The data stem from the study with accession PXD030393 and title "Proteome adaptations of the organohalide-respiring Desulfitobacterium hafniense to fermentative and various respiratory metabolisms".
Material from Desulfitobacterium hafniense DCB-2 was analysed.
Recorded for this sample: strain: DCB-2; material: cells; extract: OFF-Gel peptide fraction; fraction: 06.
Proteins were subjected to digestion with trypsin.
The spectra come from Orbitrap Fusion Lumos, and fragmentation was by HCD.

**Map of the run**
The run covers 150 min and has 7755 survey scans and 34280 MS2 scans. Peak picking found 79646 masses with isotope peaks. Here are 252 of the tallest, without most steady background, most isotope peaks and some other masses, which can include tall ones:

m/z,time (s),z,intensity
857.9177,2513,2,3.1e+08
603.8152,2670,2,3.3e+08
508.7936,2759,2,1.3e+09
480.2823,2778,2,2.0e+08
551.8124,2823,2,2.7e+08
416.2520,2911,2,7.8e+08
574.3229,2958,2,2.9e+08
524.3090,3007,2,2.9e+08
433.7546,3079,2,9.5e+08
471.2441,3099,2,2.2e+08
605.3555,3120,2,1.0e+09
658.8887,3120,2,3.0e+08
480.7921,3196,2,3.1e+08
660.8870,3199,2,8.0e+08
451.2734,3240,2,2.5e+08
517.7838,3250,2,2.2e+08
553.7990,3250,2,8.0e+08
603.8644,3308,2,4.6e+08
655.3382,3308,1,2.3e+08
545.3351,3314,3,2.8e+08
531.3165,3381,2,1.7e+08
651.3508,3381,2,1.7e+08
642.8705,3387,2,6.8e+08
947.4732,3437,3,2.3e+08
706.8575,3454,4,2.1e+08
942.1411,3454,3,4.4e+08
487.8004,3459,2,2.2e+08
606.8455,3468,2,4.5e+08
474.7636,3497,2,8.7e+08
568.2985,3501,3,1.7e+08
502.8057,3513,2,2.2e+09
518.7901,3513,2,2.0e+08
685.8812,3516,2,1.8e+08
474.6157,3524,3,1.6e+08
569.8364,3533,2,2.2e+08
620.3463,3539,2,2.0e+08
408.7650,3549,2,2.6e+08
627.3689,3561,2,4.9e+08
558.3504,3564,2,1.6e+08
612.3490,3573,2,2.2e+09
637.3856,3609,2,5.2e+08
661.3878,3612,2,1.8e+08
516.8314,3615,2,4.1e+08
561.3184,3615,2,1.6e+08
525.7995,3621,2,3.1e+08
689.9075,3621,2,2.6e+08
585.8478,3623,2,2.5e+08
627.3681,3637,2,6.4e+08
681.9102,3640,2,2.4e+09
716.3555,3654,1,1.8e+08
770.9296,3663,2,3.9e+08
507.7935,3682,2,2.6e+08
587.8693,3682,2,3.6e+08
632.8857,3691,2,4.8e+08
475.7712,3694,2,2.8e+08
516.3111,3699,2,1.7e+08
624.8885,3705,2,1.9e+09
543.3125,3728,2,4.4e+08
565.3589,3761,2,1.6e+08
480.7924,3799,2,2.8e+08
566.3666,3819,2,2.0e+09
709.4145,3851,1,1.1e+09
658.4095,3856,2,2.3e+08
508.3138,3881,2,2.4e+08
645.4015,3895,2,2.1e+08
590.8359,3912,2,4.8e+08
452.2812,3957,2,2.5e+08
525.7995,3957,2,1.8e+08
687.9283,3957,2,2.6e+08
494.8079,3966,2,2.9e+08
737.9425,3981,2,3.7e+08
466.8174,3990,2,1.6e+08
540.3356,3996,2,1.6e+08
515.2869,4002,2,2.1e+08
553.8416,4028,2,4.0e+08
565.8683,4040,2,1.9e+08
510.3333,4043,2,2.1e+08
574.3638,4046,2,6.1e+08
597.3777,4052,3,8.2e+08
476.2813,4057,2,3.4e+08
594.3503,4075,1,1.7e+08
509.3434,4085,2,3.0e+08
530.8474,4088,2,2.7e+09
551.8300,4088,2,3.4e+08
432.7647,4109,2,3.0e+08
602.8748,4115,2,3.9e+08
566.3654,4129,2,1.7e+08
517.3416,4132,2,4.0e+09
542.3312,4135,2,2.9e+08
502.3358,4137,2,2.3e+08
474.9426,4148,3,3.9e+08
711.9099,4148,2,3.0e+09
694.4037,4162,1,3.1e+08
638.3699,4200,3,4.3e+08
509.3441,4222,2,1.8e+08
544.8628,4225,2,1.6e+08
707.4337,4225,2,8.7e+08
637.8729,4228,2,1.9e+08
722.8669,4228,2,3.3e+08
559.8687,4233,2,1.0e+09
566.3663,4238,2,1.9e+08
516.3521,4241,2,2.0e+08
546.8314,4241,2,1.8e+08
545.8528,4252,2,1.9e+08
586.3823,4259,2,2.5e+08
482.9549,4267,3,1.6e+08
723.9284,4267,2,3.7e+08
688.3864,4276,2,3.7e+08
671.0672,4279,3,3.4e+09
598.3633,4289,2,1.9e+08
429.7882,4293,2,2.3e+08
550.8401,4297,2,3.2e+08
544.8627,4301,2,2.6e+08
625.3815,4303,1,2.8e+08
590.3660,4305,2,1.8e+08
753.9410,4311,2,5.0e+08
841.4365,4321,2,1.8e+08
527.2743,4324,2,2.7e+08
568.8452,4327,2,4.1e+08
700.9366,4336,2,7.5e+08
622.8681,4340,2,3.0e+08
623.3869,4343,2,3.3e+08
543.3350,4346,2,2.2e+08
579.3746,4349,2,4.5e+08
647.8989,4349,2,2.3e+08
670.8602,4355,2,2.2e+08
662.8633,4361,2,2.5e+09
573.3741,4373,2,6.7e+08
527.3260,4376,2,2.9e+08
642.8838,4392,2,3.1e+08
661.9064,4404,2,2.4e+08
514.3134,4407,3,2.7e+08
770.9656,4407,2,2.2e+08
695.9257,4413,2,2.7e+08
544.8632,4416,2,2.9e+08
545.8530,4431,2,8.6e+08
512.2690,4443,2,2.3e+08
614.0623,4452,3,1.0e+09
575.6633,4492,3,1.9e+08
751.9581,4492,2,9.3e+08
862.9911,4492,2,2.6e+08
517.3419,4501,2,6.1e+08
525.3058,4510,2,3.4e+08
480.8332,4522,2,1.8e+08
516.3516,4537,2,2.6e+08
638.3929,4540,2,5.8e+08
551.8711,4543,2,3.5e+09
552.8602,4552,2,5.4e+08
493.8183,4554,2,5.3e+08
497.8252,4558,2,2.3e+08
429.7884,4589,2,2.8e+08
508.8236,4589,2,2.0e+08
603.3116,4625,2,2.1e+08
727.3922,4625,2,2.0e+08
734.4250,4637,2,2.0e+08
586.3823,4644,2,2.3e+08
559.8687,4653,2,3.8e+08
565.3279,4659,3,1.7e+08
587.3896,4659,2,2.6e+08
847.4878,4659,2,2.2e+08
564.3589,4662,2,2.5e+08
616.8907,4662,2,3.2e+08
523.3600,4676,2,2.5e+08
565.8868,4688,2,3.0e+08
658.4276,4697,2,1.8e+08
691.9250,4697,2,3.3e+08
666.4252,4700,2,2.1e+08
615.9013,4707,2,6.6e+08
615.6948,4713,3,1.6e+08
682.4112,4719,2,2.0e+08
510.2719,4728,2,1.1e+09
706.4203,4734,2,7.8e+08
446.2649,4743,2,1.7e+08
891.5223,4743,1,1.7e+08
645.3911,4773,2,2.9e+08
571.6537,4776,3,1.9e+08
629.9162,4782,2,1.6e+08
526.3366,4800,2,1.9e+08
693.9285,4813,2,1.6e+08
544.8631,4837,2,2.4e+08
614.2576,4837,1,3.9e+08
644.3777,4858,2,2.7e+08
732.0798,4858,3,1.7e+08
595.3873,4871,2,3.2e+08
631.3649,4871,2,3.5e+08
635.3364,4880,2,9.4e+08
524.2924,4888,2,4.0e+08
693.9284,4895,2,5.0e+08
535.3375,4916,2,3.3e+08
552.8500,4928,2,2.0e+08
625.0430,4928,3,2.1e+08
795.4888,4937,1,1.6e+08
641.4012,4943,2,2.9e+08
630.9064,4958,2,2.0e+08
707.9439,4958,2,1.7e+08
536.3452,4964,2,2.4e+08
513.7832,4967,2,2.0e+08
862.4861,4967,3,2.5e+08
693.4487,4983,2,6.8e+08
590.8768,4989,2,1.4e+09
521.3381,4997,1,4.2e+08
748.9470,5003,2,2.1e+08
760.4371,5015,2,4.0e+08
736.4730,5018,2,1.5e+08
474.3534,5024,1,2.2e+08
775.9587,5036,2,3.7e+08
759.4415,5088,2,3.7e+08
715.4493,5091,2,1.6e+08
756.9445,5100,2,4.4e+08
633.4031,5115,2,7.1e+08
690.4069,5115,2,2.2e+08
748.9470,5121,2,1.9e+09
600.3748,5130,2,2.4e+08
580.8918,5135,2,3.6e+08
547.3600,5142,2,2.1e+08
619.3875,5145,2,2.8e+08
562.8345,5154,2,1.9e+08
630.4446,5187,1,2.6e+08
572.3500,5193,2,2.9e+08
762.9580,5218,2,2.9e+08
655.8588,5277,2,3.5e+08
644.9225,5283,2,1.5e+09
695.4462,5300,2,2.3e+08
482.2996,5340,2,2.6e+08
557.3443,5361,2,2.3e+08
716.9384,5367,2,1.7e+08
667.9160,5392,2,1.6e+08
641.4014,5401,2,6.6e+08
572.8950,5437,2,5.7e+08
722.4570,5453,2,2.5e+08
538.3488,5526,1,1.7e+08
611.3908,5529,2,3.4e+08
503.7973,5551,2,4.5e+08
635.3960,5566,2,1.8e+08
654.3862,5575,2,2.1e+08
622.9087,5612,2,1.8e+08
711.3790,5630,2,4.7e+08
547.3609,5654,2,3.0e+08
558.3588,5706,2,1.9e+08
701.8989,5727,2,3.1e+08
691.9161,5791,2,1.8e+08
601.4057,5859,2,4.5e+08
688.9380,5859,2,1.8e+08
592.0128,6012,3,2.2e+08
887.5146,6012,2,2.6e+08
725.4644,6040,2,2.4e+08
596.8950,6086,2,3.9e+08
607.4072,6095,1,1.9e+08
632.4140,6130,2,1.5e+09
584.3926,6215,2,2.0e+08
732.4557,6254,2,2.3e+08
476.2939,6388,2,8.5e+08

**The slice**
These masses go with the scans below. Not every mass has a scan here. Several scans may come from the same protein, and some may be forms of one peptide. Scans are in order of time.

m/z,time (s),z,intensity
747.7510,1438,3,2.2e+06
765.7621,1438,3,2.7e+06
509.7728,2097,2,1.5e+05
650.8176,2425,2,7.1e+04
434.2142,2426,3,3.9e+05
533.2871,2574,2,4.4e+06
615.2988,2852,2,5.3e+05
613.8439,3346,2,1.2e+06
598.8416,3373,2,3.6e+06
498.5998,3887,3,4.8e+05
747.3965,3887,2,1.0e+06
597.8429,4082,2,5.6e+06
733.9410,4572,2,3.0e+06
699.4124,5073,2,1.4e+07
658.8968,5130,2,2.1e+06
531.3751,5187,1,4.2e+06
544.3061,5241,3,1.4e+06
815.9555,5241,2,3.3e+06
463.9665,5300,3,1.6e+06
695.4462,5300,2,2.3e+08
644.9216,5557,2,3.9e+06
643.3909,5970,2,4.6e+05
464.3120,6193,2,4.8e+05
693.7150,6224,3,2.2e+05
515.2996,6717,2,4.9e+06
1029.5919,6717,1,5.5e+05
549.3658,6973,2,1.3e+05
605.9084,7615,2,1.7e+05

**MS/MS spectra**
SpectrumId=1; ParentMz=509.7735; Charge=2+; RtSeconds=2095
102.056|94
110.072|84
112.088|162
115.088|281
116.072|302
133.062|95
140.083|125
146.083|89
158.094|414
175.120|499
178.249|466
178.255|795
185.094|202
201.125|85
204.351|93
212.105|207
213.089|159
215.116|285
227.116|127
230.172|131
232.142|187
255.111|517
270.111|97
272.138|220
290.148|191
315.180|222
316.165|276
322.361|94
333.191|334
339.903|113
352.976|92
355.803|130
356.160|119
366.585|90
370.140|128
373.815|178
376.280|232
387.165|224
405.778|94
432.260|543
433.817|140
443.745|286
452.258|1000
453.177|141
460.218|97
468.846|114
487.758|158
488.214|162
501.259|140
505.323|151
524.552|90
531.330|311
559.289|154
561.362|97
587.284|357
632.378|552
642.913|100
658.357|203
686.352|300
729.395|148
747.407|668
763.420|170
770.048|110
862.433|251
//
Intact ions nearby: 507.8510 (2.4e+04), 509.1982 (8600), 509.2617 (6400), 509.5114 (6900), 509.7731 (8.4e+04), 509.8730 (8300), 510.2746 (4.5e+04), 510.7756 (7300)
Top hit: DRDTVVTGR
Estimated confidence: near certain
From: Probable nitronate monooxygenase (Dhaf_3819, B8FRS5)
Ion assignments:
175.120 y_1
232.142 y_2
333.191 y_3
432.260 y_4
531.330 y_5
632.378 y_6
747.407 y_7
452.258 y_8++
272.138 b_2
387.165 b_3
488.214 b_4
587.284 b_5
686.352 b_6
158.094 y_1-NH3
215.116 y_2-NH3
315.180 y_3-H2O
316.165 y_3-NH3
729.395 y_7-H2O
443.745 y_8-NH3++
255.111 b_2-NH3
370.140 b_3-NH3
460.218 a_4
559.289 a_5
658.357 a_6
501.259 precursor-NH3++
201.125 internal TV
112.088 Imm-R-NH3

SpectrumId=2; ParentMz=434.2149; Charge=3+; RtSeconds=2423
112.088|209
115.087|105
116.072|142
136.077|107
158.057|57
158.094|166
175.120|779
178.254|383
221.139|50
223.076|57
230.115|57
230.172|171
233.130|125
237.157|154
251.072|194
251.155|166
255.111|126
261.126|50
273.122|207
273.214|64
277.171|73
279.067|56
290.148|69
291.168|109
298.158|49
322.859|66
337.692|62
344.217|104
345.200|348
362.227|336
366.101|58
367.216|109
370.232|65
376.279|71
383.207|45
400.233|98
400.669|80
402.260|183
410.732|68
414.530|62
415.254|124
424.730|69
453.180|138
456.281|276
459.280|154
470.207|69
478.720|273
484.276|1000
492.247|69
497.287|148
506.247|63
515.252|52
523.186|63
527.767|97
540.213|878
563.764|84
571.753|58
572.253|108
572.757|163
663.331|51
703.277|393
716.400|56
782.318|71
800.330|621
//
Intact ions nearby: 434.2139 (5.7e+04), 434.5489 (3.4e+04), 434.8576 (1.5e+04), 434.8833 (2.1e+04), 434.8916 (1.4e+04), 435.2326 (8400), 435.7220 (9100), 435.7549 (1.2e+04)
Top hit: (tmt)-DRPYSM(diox)DR
Estimated confidence: very likely
From: Argininosuccinate synthase (argG, B8FWX2)
Ion assignments:
175.120 y_1
290.148 y_2
453.180 y_3
540.213 y_4
703.277 y_5
800.330 y_6
400.669 y_6++
478.720 y_7++
345.200 b_1
251.155 b_2++
424.730 b_5++
506.247 b_6++
563.764 b_7++
158.094 y_1-NH3
273.122 y_2-NH3
523.186 y_4-NH3
782.318 y_6-H2O
470.207 y_7-NH3++
484.276 b_2-NH3
291.168 b_3-NH3++
223.076 internal SM(diox)-CO
233.130 internal PY-CO
251.072 internal SM(diox)
261.126 internal PY
279.067 internal M(diox)D
366.101 internal SM(diox)D
112.088 Imm-R-NH3
136.077 Imm-Y
230.172 tag ion

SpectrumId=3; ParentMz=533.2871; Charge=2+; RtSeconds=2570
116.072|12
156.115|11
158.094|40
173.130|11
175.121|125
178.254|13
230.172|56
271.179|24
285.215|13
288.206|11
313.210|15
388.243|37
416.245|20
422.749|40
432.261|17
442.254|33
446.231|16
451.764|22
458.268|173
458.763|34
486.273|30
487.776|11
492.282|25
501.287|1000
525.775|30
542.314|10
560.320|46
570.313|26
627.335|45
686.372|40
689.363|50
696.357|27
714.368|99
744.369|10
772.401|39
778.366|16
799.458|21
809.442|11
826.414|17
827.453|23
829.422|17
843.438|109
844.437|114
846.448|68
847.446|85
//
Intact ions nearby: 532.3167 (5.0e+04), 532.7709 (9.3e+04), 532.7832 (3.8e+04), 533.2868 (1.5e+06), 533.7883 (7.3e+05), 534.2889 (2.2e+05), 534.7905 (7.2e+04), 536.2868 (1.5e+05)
Top hit: (tmt)-M(ox)EQGSLR
Estimated confidence: very likely
From: Aspartyl/glutamyl-tRNA(Asn/Gln) amidotransferase subunit B (gatB, B8FXM2)
Ion assignments:
175.121 y_1
288.206 y_2
432.261 y_4
560.320 y_5
689.363 y_6
778.366 b_5
158.094 y_1-NH3
271.179 y_2-NH3
542.314 y_5-H2O
442.254 b_2-CH4SO
570.313 b_3-CH4SO
627.335 b_4-CH4SO
714.368 b_5-CH4SO
827.453 b_6-CH4SO
501.287 precursor-CH4SO++
230.172 tag ion

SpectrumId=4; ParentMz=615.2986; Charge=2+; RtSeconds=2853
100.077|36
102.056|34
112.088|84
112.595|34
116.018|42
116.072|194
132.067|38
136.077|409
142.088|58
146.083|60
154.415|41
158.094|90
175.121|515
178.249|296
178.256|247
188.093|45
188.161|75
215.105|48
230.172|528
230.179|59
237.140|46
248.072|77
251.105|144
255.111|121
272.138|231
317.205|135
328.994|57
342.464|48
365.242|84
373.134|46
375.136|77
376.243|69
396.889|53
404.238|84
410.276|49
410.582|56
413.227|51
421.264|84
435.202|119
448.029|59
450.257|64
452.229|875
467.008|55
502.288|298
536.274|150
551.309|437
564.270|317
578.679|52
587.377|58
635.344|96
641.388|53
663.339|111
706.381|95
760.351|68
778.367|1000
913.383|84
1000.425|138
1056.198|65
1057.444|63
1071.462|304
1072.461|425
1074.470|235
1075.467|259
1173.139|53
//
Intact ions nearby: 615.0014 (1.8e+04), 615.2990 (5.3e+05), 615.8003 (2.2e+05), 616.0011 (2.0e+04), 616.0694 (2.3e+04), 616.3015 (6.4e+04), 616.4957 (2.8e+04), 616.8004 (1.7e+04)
Top hit: (tmt)-SSC(cam)VDYNR
Estimated confidence: near certain
From: Aspartyl/glutamyl-tRNA(Asn/Gln) amidotransferase subunit B (gatB, B8FXM2)
Ion assignments:
175.121 y_1
452.229 y_3
913.383 y_7
317.205 b_1
404.238 b_2
564.270 b_3
663.339 b_4
778.367 b_5
158.094 y_1-NH3
272.138 y_2-NH3
435.202 y_3-NH3
760.351 b_5-H2O
376.243 a_2
536.274 a_3
635.344 a_4
215.105 internal VD
248.072 internal SC(cam)
375.136 internal C(cam)VD
112.088 Imm-R-NH3
136.077 Imm-Y
230.172 tag ion

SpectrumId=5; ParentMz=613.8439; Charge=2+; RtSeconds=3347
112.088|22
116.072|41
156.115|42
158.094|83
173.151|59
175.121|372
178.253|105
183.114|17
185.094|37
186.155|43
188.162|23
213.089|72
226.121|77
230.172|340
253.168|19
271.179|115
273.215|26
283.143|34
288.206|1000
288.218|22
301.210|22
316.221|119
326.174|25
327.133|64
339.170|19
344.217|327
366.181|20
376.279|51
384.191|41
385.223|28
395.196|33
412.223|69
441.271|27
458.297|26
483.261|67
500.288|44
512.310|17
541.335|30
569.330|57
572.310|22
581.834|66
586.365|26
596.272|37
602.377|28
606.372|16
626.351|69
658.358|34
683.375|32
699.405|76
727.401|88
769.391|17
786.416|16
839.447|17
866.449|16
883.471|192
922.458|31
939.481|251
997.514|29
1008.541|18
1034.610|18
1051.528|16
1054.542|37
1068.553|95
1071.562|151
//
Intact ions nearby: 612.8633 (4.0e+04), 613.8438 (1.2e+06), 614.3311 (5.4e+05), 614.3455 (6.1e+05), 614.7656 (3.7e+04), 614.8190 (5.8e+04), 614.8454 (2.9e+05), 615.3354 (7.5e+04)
Top hit: (tmt)-NPQGTPDLR
Estimated confidence: near certain
From: Methyltransferase type 11 (Dhaf_3142, B8G0A4)
Ion assignments:
175.121 y_1
288.206 y_2
500.288 y_4
658.358 y_6
786.416 y_7
883.471 y_8
344.217 b_1
441.271 b_2
569.330 b_3
626.351 b_4
727.401 b_5
939.481 b_7
158.094 y_1-NH3
271.179 y_2-NH3
385.223 y_3-H2O
483.261 y_4-NH3
769.391 y_7-NH3
866.449 y_8-NH3
922.458 b_7-NH3
316.221 a_1
541.335 a_3
699.405 a_5
185.094 internal PD-CO
213.089 internal PD
226.121 internal PQ
283.143 internal PQG
326.174 internal PDL
384.191 internal PQGT
596.272 internal PQGTPD
112.088 Imm-R-NH3
230.172 tag ion

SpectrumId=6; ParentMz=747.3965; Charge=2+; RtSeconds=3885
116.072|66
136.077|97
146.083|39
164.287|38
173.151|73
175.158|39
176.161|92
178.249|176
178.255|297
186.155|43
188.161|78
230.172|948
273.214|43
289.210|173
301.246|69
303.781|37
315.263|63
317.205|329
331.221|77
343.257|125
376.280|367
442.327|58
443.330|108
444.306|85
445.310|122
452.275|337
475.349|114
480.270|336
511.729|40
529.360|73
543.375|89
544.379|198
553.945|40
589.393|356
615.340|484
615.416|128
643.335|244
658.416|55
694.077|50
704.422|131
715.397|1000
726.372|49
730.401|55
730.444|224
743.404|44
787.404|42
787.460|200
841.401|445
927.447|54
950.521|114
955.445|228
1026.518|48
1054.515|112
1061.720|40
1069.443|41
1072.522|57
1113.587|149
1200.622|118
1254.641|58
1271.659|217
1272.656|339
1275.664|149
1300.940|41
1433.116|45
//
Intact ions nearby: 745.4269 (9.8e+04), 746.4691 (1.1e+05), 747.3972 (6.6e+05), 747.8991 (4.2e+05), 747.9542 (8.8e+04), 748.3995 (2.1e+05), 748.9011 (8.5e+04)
Top hit: (tmt)-SYYM(ox)DNVK(tmt)
Estimated confidence: near certain
From: Periplasmic binding protein (Dhaf_3249, B8G1L5)
Ion assignments:
376.280 y_1
475.349 y_2
589.393 y_3
704.422 y_4
317.205 b_1
480.270 b_2
643.335 b_3
787.460 y_5-CH4SO
950.521 y_6-CH4SO
1113.587 y_7-CH4SO
726.372 b_4-CH4SO
841.401 b_5-CH4SO
955.445 b_6-CH4SO
1054.515 b_7-CH4SO
289.210 a_1
452.275 a_2
615.340 a_3
715.397 precursor-CH4SO++
136.077 Imm-Y
230.172 tag ion

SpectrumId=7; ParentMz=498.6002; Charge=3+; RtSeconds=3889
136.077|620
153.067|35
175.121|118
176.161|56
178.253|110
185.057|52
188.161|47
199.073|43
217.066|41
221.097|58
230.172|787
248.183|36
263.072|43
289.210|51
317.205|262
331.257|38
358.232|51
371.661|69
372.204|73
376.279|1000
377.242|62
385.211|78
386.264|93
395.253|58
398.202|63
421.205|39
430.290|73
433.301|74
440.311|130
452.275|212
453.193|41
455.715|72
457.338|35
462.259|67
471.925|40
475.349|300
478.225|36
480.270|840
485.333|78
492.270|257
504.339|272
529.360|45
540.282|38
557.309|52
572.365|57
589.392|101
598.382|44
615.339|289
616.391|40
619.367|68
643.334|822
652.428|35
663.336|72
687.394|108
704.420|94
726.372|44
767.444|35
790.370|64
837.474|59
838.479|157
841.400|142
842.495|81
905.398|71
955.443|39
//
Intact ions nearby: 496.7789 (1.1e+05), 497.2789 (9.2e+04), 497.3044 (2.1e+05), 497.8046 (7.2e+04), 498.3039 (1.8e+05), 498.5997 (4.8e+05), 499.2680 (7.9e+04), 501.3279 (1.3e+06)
Same neutral mass as scan 6, at another charge and at about the same time. Recurring here: that scan's b_1, b_2, b_3, y_1, y_2, y_3 and y_4.
Top hit: (tmt)-SYYM(ox)DNVK(tmt)
Estimated confidence: near certain
From: Periplasmic binding protein (Dhaf_3249, B8G1L5)
Ion assignments:
376.279 y_1
475.349 y_2
589.392 y_3
704.420 y_4
317.205 b_1
480.270 b_2
643.334 b_3
790.370 b_4
905.398 b_5
457.338 y_2-H2O
572.365 y_3-NH3
687.394 y_4-NH3
462.259 b_2-H2O
726.372 b_4-CH4SO
841.400 b_5-CH4SO
955.443 b_6-CH4SO
289.210 a_1
452.275 a_2
615.339 a_3
263.072 internal M(ox)D
136.077 Imm-Y
230.172 tag ion

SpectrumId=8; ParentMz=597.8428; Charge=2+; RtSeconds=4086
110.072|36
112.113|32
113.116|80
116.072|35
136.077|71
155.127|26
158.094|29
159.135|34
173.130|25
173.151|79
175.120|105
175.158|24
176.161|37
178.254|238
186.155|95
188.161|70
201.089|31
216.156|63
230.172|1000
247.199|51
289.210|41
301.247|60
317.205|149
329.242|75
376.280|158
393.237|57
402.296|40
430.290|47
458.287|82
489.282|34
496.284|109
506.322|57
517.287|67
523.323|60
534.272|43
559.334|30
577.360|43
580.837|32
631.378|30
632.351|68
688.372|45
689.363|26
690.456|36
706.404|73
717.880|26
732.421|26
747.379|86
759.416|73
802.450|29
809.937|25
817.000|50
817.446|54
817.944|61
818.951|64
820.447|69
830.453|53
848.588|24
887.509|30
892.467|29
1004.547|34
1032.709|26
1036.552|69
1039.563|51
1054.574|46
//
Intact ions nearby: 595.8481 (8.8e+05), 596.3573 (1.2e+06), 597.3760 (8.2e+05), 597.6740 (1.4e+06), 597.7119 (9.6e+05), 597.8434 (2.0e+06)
Top hit: (tmt)-YIAENISR
Estimated confidence: very likely
From: Probable butyrate:acetyl-CoA coenzyme A-transferase (Dhaf_4529, B8FWN2)
Ion assignments:
175.120 y_1
489.282 y_4
689.363 y_6
802.450 y_7
393.237 b_1
506.322 b_2
577.360 b_3
706.404 b_4
820.447 b_5
158.094 y_1-NH3
136.077 Imm-Y
230.172 tag ion

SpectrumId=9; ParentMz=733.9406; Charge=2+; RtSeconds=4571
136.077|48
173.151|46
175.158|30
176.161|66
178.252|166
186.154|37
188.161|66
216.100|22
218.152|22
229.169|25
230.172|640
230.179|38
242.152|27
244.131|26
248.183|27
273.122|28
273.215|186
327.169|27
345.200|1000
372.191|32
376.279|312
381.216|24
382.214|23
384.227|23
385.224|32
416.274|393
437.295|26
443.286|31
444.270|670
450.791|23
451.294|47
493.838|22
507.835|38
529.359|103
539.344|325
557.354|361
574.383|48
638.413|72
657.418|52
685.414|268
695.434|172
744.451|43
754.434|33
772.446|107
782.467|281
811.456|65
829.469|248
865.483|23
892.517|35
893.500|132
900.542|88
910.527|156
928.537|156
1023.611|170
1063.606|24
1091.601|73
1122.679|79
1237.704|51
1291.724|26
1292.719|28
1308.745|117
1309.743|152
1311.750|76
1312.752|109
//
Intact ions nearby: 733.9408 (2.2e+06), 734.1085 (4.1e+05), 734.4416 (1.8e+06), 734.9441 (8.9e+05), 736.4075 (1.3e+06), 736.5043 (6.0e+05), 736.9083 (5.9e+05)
Top hit: (tmt)-DVIQSGVYK(tmt)
Estimated confidence: near certain
From: histidine kinase (Dhaf_1339, B8G277)
Ion assignments:
376.279 y_1
539.344 y_2
638.413 y_3
695.434 y_4
782.467 y_5
910.527 y_6
1023.611 y_7
1122.679 y_8
345.200 b_1
444.270 b_2
557.354 b_3
685.414 b_4
772.446 b_5
829.469 b_6
928.537 b_7
1091.601 b_8
892.517 y_6-H2O
893.500 y_6-NH3
754.434 b_5-H2O
811.456 b_6-H2O
416.274 a_2
529.359 a_3
657.418 a_4
744.451 a_5
900.542 a_7
1063.606 a_8
216.100 internal QS
242.152 internal IQ
244.131 internal SGV
273.122 internal QSG
372.191 internal QSGV
136.077 Imm-Y
230.172 tag ion

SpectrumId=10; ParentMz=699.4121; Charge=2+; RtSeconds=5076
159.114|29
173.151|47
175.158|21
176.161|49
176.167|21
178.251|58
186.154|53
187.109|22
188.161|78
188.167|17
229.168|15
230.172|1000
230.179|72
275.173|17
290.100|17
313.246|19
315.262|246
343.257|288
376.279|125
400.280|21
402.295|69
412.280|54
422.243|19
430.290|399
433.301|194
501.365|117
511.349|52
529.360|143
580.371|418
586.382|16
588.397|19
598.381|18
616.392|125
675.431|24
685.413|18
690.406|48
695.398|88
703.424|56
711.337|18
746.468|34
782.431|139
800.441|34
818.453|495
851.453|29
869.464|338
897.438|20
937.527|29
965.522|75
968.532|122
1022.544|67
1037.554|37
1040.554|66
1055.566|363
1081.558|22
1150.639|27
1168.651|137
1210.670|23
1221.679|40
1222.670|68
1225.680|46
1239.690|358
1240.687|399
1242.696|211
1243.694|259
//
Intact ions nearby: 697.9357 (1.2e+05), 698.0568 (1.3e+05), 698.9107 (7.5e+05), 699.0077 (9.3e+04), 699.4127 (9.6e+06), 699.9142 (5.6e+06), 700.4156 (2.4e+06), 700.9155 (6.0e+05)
Top hit: (tmt)-LSVSSDFGK(tmt)
Estimated confidence: near certain
From: CDP-diacylglycerol--serine O-phosphatidyltransferase (Dhaf_3028, B8FZZ0)
Ion assignments:
376.279 y_1
433.301 y_2
580.371 y_3
695.398 y_4
782.431 y_5
869.464 y_6
968.532 y_7
1055.566 y_8
343.257 b_1
430.290 b_2
529.360 b_3
616.392 b_4
703.424 b_5
818.453 b_6
965.522 b_7
1022.544 b_8
851.453 y_6-H2O
1037.554 y_8-H2O
412.280 b_2-H2O
511.349 b_3-H2O
598.381 b_4-H2O
685.413 b_5-H2O
800.441 b_6-H2O
315.262 a_1
402.295 a_2
501.365 a_3
588.397 a_4
675.431 a_5
937.527 a_7
690.406 precursor-H2O++
159.114 internal SV-CO
187.109 internal SV
290.100 internal SSD
230.172 tag ion

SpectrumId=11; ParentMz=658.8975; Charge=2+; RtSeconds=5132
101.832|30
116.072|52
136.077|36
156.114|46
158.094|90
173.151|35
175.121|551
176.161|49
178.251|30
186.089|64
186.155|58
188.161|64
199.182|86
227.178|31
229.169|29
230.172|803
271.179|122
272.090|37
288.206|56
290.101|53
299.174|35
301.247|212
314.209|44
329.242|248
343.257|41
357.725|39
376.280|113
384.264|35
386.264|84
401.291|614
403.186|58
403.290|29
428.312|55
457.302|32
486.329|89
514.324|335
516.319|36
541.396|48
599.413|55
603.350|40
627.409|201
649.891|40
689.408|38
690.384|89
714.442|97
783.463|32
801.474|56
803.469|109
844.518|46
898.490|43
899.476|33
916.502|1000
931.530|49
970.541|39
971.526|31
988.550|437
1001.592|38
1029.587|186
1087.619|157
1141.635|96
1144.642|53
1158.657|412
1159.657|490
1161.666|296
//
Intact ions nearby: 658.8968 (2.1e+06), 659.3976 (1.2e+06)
Top hit: (tmt)-VGQLSSDLIR
Estimated confidence: near certain
From: histidine kinase (Dhaf_1339, B8G277)
Ion assignments:
175.121 y_1
288.206 y_2
401.291 y_3
516.319 y_4
603.350 y_5
690.384 y_6
803.469 y_7
931.530 y_8
988.550 y_9
329.242 b_1
386.264 b_2
514.324 b_3
627.409 b_4
714.442 b_5
801.474 b_6
916.502 b_7
1029.587 b_8
158.094 y_1-NH3
271.179 y_2-NH3
384.264 y_3-NH3
970.541 y_9-H2O
971.526 y_9-NH3
783.463 b_6-H2O
898.490 b_7-H2O
899.476 b_7-NH3
301.247 a_1
486.329 a_3
599.413 a_4
1001.592 a_8
649.891 precursor-H2O++
186.089 internal GQ
199.182 internal LI-CO
227.178 internal LI
272.090 internal SSD-H2O
290.101 internal SSD
299.174 internal GQL
403.186 internal LSSD
230.172 tag ion

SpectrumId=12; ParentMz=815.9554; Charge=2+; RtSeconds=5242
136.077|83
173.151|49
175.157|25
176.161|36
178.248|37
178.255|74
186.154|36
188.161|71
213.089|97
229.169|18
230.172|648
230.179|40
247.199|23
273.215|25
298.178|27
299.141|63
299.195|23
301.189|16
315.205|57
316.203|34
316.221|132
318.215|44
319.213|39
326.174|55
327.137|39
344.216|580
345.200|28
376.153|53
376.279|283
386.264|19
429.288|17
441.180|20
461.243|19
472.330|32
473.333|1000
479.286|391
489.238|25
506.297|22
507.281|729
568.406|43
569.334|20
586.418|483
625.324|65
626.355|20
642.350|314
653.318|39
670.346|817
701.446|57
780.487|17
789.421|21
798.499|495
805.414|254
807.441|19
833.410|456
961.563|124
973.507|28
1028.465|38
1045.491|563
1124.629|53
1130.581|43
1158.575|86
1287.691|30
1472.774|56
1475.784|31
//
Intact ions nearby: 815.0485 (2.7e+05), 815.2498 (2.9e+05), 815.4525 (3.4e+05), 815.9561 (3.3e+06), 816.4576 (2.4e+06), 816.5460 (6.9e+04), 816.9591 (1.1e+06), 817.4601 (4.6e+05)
Top hit: (tmt)-NYYYPDLPK(tmt)
Estimated confidence: near certain
From: Aspartyl/glutamyl-tRNA(Asn/Gln) amidotransferase subunit B (gatB, B8FXM2)
Ion assignments:
376.279 y_1
473.333 y_2
586.418 y_3
701.446 y_4
798.499 y_5
961.563 y_6
1124.629 y_7
1287.691 y_8
344.216 b_1
507.281 b_2
670.346 b_3
833.410 b_4
1045.491 b_6
1158.575 b_7
568.406 y_3-H2O
780.487 y_5-H2O
653.318 b_3-NH3
1028.465 b_6-NH3
316.221 a_1
479.286 a_2
642.350 a_3
805.414 a_4
1130.581 a_7
807.441 precursor-NH3++
213.089 internal PD
299.141 internal YY-CO
326.174 internal PDL
327.137 internal YY
376.153 internal YPD
489.238 internal YPDL
136.077 Imm-Y
230.172 tag ion

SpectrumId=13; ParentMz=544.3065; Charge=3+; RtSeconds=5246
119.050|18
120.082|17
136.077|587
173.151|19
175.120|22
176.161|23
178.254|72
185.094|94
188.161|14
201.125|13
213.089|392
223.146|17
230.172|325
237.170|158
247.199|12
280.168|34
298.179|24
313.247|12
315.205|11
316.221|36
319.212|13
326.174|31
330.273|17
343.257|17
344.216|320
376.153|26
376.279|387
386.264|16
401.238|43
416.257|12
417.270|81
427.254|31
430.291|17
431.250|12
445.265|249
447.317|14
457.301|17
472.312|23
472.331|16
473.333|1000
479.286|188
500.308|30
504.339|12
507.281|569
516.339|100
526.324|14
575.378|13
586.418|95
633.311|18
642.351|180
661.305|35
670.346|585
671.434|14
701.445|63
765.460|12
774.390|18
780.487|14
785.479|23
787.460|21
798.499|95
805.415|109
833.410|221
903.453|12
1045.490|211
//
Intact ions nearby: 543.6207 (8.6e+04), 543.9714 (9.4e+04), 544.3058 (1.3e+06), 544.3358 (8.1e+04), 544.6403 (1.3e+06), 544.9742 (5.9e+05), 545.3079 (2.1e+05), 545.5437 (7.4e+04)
The same neutral mass as scan 12, in a different charge state and at about the same time. Recurring here: that scan's b_3, b_4, b_6, y_1, y_2, y_3, y_4 and y_5.
Top hit: (tmt)-NYYYPDLPK(tmt)
Estimated confidence: near certain
From: Aspartyl/glutamyl-tRNA(Asn/Gln) amidotransferase subunit B (gatB, B8FXM2)
Ion assignments:
376.279 y_1
473.333 y_2
237.170 y_2++
586.418 y_3
701.445 y_4
798.499 y_5
344.216 b_1
507.281 b_2
670.346 b_3
833.410 b_4
1045.490 b_6
780.487 y_5-H2O
316.221 a_1
479.286 a_2
642.351 a_3
805.415 a_4
185.094 internal PD-CO
213.089 internal PD
326.174 internal PDL
376.153 internal YPD
136.077 Imm-Y
230.172 tag ion

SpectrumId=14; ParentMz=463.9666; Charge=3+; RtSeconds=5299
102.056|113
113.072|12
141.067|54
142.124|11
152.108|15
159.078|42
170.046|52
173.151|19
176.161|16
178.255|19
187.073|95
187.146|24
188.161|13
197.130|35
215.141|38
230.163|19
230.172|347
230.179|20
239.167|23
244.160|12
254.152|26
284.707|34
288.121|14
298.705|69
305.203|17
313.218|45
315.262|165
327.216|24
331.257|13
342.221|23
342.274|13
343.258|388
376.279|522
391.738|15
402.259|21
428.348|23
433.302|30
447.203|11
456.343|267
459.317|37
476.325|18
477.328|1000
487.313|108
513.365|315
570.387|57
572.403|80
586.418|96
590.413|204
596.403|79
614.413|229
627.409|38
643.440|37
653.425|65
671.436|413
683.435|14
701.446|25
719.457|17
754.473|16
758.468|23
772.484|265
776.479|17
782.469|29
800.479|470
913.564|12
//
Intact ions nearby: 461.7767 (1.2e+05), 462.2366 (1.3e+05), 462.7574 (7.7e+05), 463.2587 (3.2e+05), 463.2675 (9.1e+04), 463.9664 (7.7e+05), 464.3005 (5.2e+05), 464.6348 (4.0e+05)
Top hit: (tmt)-ILGTGELTK(tmt)
Estimated confidence: near certain
From: Large ribosomal subunit protein uL15 (rplO, B8G1Y5)
Ion assignments:
376.279 y_1
477.328 y_2
239.167 y_2++
590.413 y_3
719.457 y_4
776.479 y_5
343.258 b_1
456.343 b_2
513.365 b_3
614.413 b_4
671.436 b_5
800.479 b_6
913.564 b_7
459.317 y_2-H2O
230.163 y_2-H2O++
572.403 y_3-H2O
701.446 y_4-H2O
758.468 y_5-H2O
596.403 b_4-H2O
653.425 b_5-H2O
782.469 b_6-H2O
315.262 a_1
428.348 a_2
586.418 a_4
643.440 a_5
772.484 a_6
141.067 internal GT-H2O
159.078 internal GT
187.073 internal GE
187.146 internal LT-CO
197.130 internal LT-H2O
215.141 internal LT
288.121 internal TGE
102.056 Imm-E
230.172 tag ion

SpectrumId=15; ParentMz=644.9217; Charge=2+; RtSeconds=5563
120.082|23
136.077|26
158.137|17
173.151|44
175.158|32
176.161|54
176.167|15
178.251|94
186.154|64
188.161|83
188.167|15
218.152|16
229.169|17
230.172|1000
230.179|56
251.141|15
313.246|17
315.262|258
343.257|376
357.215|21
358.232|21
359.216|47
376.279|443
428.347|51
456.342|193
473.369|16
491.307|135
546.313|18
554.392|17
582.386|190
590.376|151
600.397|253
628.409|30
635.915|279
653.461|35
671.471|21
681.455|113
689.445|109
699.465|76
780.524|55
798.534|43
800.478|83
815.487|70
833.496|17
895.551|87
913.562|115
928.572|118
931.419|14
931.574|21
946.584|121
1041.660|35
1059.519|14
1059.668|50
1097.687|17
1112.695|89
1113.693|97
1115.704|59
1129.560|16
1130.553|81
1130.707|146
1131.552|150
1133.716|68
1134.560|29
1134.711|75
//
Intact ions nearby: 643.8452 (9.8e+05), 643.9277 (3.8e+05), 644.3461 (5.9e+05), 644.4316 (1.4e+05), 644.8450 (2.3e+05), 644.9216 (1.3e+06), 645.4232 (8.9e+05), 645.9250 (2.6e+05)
Top hit: not identified

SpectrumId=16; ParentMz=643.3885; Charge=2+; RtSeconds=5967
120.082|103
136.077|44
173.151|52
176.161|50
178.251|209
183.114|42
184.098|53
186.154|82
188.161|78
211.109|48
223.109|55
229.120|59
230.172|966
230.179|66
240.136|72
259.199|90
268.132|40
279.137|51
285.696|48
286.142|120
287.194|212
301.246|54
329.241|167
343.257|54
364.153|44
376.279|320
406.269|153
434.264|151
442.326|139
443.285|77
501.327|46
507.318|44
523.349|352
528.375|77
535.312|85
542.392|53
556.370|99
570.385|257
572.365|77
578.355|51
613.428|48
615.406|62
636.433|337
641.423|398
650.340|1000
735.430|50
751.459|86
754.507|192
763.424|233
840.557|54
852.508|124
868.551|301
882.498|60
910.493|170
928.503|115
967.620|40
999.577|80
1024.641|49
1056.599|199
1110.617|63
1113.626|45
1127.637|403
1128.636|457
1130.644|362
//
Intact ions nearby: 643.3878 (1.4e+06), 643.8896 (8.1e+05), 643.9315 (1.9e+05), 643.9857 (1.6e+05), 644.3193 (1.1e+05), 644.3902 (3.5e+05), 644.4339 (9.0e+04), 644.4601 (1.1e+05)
Top hit: (tmt)-GFTN(deam)IFK(tmt)
Estimated confidence: near certain
From: Large ribosomal subunit protein uL15 (rplO, B8G1Y5)
Ion assignments:
376.279 y_1
523.349 y_2
636.433 y_3
751.459 y_4
852.508 y_5
999.577 y_6
287.194 b_1
434.264 b_2
535.312 b_3
650.340 b_4
763.424 b_5
910.493 b_6
259.199 a_1
406.269 a_2
507.318 a_3
735.430 a_5
882.498 a_6
364.153 internal FTN(deam)
120.082 Imm-F
230.172 tag ion

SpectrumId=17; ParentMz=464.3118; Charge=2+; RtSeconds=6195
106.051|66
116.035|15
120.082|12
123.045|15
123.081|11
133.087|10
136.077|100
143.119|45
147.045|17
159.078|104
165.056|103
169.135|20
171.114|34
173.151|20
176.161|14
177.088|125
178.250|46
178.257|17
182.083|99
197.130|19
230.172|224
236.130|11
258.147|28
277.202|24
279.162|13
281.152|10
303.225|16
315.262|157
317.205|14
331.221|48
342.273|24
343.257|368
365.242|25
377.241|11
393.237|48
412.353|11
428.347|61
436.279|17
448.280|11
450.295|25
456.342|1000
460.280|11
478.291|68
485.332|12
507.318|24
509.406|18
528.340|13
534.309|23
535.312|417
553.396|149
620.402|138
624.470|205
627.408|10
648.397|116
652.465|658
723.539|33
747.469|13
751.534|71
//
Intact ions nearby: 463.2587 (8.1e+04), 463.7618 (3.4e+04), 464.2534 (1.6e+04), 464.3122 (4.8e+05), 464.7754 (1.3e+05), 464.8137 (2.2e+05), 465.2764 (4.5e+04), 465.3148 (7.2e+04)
Top hit: (tmt)-IIPVVAS
Estimated confidence: near certain
From: Probable nitronate monooxygenase (Dhaf_3819, B8FRS5)
Ion assignments:
106.051 y_1
177.088 y_2
343.257 b_1
456.342 b_2
553.396 b_3
652.465 b_4
751.534 b_5
159.078 y_2-H2O
258.147 y_3-H2O
315.262 a_1
428.347 a_2
624.470 a_4
723.539 a_5
143.119 internal VA-CO
169.135 internal PV-CO
171.114 internal VA
197.130 internal PV
230.172 tag ion

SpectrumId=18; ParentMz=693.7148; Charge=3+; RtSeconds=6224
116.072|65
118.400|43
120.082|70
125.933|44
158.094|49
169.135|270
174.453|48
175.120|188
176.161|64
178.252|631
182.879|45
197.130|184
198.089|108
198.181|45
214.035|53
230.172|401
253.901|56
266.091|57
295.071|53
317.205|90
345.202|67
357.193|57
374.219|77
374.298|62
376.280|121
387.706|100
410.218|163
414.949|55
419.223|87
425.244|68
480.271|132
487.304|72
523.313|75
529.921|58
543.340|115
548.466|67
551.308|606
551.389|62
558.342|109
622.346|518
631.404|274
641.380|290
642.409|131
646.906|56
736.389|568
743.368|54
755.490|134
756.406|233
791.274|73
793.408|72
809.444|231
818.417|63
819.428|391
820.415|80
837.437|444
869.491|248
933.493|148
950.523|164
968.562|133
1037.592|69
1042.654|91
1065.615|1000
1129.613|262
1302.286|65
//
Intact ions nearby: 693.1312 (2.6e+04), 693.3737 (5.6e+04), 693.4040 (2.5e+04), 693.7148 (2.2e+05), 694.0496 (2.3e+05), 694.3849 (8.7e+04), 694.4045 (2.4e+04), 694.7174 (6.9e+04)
Top hit: (tmt)-SYAANTLPVLDM(ox)ALAQR
Estimated confidence: near certain
From: Probable butyrate:acetyl-CoA coenzyme A-transferase (Dhaf_4529, B8FWN2)
Ion assignments:
175.120 y_1
374.219 y_3
487.304 y_4
558.342 y_5
933.493 y_8
1129.613 y_10
317.205 b_1
480.271 b_2
551.308 b_3
622.346 b_4
736.389 b_5
837.437 b_6
950.523 b_7
158.094 y_1-NH3
357.193 y_3-NH3
641.380 y_6-CH4SO
869.491 y_8-CH4SO
968.562 y_9-CH4SO
1065.615 y_10-CH4SO
756.406 y_14-NH3++
819.428 b_6-H2O
820.415 b_6-NH3
523.313 a_3
809.444 a_6
169.135 internal PV-CO
197.130 internal PV
425.244 internal PVLD
230.172 tag ion

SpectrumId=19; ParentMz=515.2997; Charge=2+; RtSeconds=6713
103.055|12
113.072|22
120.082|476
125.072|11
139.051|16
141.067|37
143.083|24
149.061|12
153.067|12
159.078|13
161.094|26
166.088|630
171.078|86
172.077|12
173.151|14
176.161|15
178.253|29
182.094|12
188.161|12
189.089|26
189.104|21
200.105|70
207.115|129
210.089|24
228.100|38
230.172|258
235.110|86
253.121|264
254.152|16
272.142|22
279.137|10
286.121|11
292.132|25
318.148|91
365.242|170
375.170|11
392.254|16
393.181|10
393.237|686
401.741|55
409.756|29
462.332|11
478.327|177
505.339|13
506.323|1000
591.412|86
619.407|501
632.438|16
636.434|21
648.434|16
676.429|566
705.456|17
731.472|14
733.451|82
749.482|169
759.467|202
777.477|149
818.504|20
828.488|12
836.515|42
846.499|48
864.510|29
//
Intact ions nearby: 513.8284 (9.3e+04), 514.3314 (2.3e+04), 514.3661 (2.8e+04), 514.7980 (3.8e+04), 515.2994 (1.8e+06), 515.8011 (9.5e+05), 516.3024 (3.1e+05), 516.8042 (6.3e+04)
Top hit: (tmt)-YLLGTSF
Estimated confidence: near certain
From: Argininosuccinate synthase (argG, B8FWX2)
Ion assignments:
166.088 y_1
253.121 y_2
393.237 b_1
506.323 b_2
619.407 b_3
676.429 b_4
777.477 b_5
864.510 b_6
235.110 y_2-H2O
393.181 y_4-H2O
759.467 b_5-H2O
846.499 b_6-H2O
365.242 a_1
478.327 a_2
591.412 a_3
648.434 a_4
749.482 a_5
836.515 a_6
141.067 internal GT-H2O
159.078 internal GT
161.094 internal TS-CO
171.078 internal TS-H2O
189.089 internal TS
120.082 Imm-F
230.172 tag ion

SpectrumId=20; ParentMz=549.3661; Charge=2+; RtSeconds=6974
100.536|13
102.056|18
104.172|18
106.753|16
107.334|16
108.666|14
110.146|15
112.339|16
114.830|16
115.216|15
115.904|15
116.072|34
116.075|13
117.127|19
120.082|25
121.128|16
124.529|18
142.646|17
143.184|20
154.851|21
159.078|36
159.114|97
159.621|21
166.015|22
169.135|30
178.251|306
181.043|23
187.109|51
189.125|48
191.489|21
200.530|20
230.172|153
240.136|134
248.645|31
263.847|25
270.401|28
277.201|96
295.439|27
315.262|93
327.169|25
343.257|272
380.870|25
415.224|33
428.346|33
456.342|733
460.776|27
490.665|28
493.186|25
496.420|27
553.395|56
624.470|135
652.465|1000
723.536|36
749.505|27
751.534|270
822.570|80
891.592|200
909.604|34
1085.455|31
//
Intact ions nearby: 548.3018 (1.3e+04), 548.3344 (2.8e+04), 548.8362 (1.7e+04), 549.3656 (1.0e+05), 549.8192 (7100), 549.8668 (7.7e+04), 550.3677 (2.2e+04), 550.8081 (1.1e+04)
Against scan 17, this peptide measures about 170.11 Da heavier. The peaks in common include that scan's b_1, b_2, b_3, b_4 and b_5.
Top hit: (tmt)-IIPVVASVA
Estimated confidence: near certain
From: Probable nitronate monooxygenase (Dhaf_3819, B8FRS5)
Ion assignments:
189.125 y_2
343.257 b_1
456.342 b_2
553.395 b_3
652.465 b_4
751.534 b_5
822.570 b_6
909.604 b_7
891.592 b_7-H2O
315.262 a_1
428.346 a_2
624.470 a_4
723.536 a_5
159.078 internal AS
159.114 internal SV-CO
187.109 internal SV
230.172 tag ion

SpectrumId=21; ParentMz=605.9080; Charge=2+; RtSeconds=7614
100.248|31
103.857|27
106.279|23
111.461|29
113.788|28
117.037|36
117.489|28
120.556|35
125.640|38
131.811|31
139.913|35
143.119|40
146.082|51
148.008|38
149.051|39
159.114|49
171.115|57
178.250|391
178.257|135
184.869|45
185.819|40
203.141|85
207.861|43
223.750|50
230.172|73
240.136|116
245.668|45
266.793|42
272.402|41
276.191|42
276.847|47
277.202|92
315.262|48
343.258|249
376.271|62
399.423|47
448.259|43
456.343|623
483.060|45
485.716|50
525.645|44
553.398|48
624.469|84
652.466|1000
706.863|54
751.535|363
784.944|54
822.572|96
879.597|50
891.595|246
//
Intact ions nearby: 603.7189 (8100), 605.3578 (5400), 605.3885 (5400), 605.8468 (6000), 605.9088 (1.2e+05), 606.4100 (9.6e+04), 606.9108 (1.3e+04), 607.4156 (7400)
Compared with scan 20, the neutral mass is about 113.08 Da heavier. The peaks in common include that scan's b_1, b_2, b_3, b_4, b_5 and b_6.
Top hit: (tmt)-IIPVVASVAL
Estimated confidence: near certain
From: Probable nitronate monooxygenase (Dhaf_3819, B8FRS5)
Ion assignments:
203.141 y_2
343.258 b_1
456.343 b_2
553.398 b_3
652.466 b_4
751.535 b_5
822.572 b_6
891.595 b_7-H2O
315.262 a_1
624.469 a_4
143.119 internal VA-CO
171.115 internal VA
230.172 tag ion

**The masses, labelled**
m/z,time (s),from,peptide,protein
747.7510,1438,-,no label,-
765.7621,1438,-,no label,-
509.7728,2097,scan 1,DRDTVVTGR,Probable nitronate monooxygenase (B8FRS5)
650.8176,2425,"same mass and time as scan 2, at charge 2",(tmt)-DRPYSM(diox)DR,argG
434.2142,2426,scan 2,(tmt)-DRPYSM(diox)DR,argG
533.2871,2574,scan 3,(tmt)-M(ox)EQGSLR,gatB
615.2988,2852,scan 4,(tmt)-SSC(cam)VDYNR,gatB
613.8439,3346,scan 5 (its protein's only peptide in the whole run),(tmt)-NPQGTPDLR,Methyltransferase type 11 (B8G0A4) (rests on one peptide)
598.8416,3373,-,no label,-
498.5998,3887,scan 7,(tmt)-SYYM(ox)DNVK(tmt),Periplasmic binding protein (B8G1L5)
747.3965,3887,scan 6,(tmt)-SYYM(ox)DNVK(tmt),Periplasmic binding protein (B8G1L5)
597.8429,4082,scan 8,(tmt)-YIAENISR,Probable butyrate:acetyl-CoA coenzyme A-transferase (B8FWN2)
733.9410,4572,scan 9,(tmt)-DVIQSGVYK(tmt),histidine kinase (B8G277)
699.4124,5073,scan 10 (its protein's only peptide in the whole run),(tmt)-LSVSSDFGK(tmt),CDP-diacylglycerol--serine O-phosphatidyltransferase (B8FZZ0) (rests on one peptide)
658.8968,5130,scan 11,(tmt)-VGQLSSDLIR,histidine kinase (B8G277)
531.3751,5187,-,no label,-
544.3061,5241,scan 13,(tmt)-NYYYPDLPK(tmt),gatB
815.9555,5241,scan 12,(tmt)-NYYYPDLPK(tmt),gatB
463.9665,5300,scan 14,(tmt)-ILGTGELTK(tmt),rplO
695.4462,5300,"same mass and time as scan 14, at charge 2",(tmt)-ILGTGELTK(tmt),rplO
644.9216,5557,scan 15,no label,-
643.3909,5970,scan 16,(tmt)-GFTN(deam)IFK(tmt),rplO
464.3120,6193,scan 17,(tmt)-IIPVVAS,Probable nitronate monooxygenase (B8FRS5)
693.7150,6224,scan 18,(tmt)-SYAANTLPVLDM(ox)ALAQR,Probable butyrate:acetyl-CoA coenzyme A-transferase (B8FWN2)
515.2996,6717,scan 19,(tmt)-YLLGTSF,argG
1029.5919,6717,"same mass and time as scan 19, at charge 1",(tmt)-YLLGTSF,argG
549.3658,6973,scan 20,(tmt)-IIPVVASVA,Probable nitronate monooxygenase (B8FRS5)
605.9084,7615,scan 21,(tmt)-IIPVVASVAL,Probable nitronate monooxygenase (B8FRS5)

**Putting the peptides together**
- Scans 1, 17, 20 and 21: 4 peptides of Probable nitronate monooxygenase (Dhaf_3819, B8FRS5). These scans cover residues 114-123 and 216-224 of its 315 residues.
- Scans 2 and 19: 2 peptides of Argininosuccinate synthase (argG, B8FWX2). These scans cover residues 85-91 and 170-177 of its 401 residues.
- Scans 3, 4, 12 and 13: 3 peptides of Aspartyl/glutamyl-tRNA(Asn/Gln) amidotransferase subunit B (gatB, B8FXM2). These scans cover residues 81-89, 143-150 and 191-197 of its 481 residues.
- Scans 8 and 18: 2 peptides of Probable butyrate:acetyl-CoA coenzyme A-transferase (Dhaf_4529, B8FWN2). These scans cover residues 31-47 and 110-117 of its 446 residues.
- Scans 9 and 11: 2 peptides of histidine kinase (Dhaf_1339, B8G277). These scans cover residues 127-135 and 180-189 of its 426 residues.
- Scans 14 and 16: 2 peptides of Large ribosomal subunit protein uL15 (rplO, B8G1Y5). These scans cover residues 65-71 and 112-120 of its 147 residues.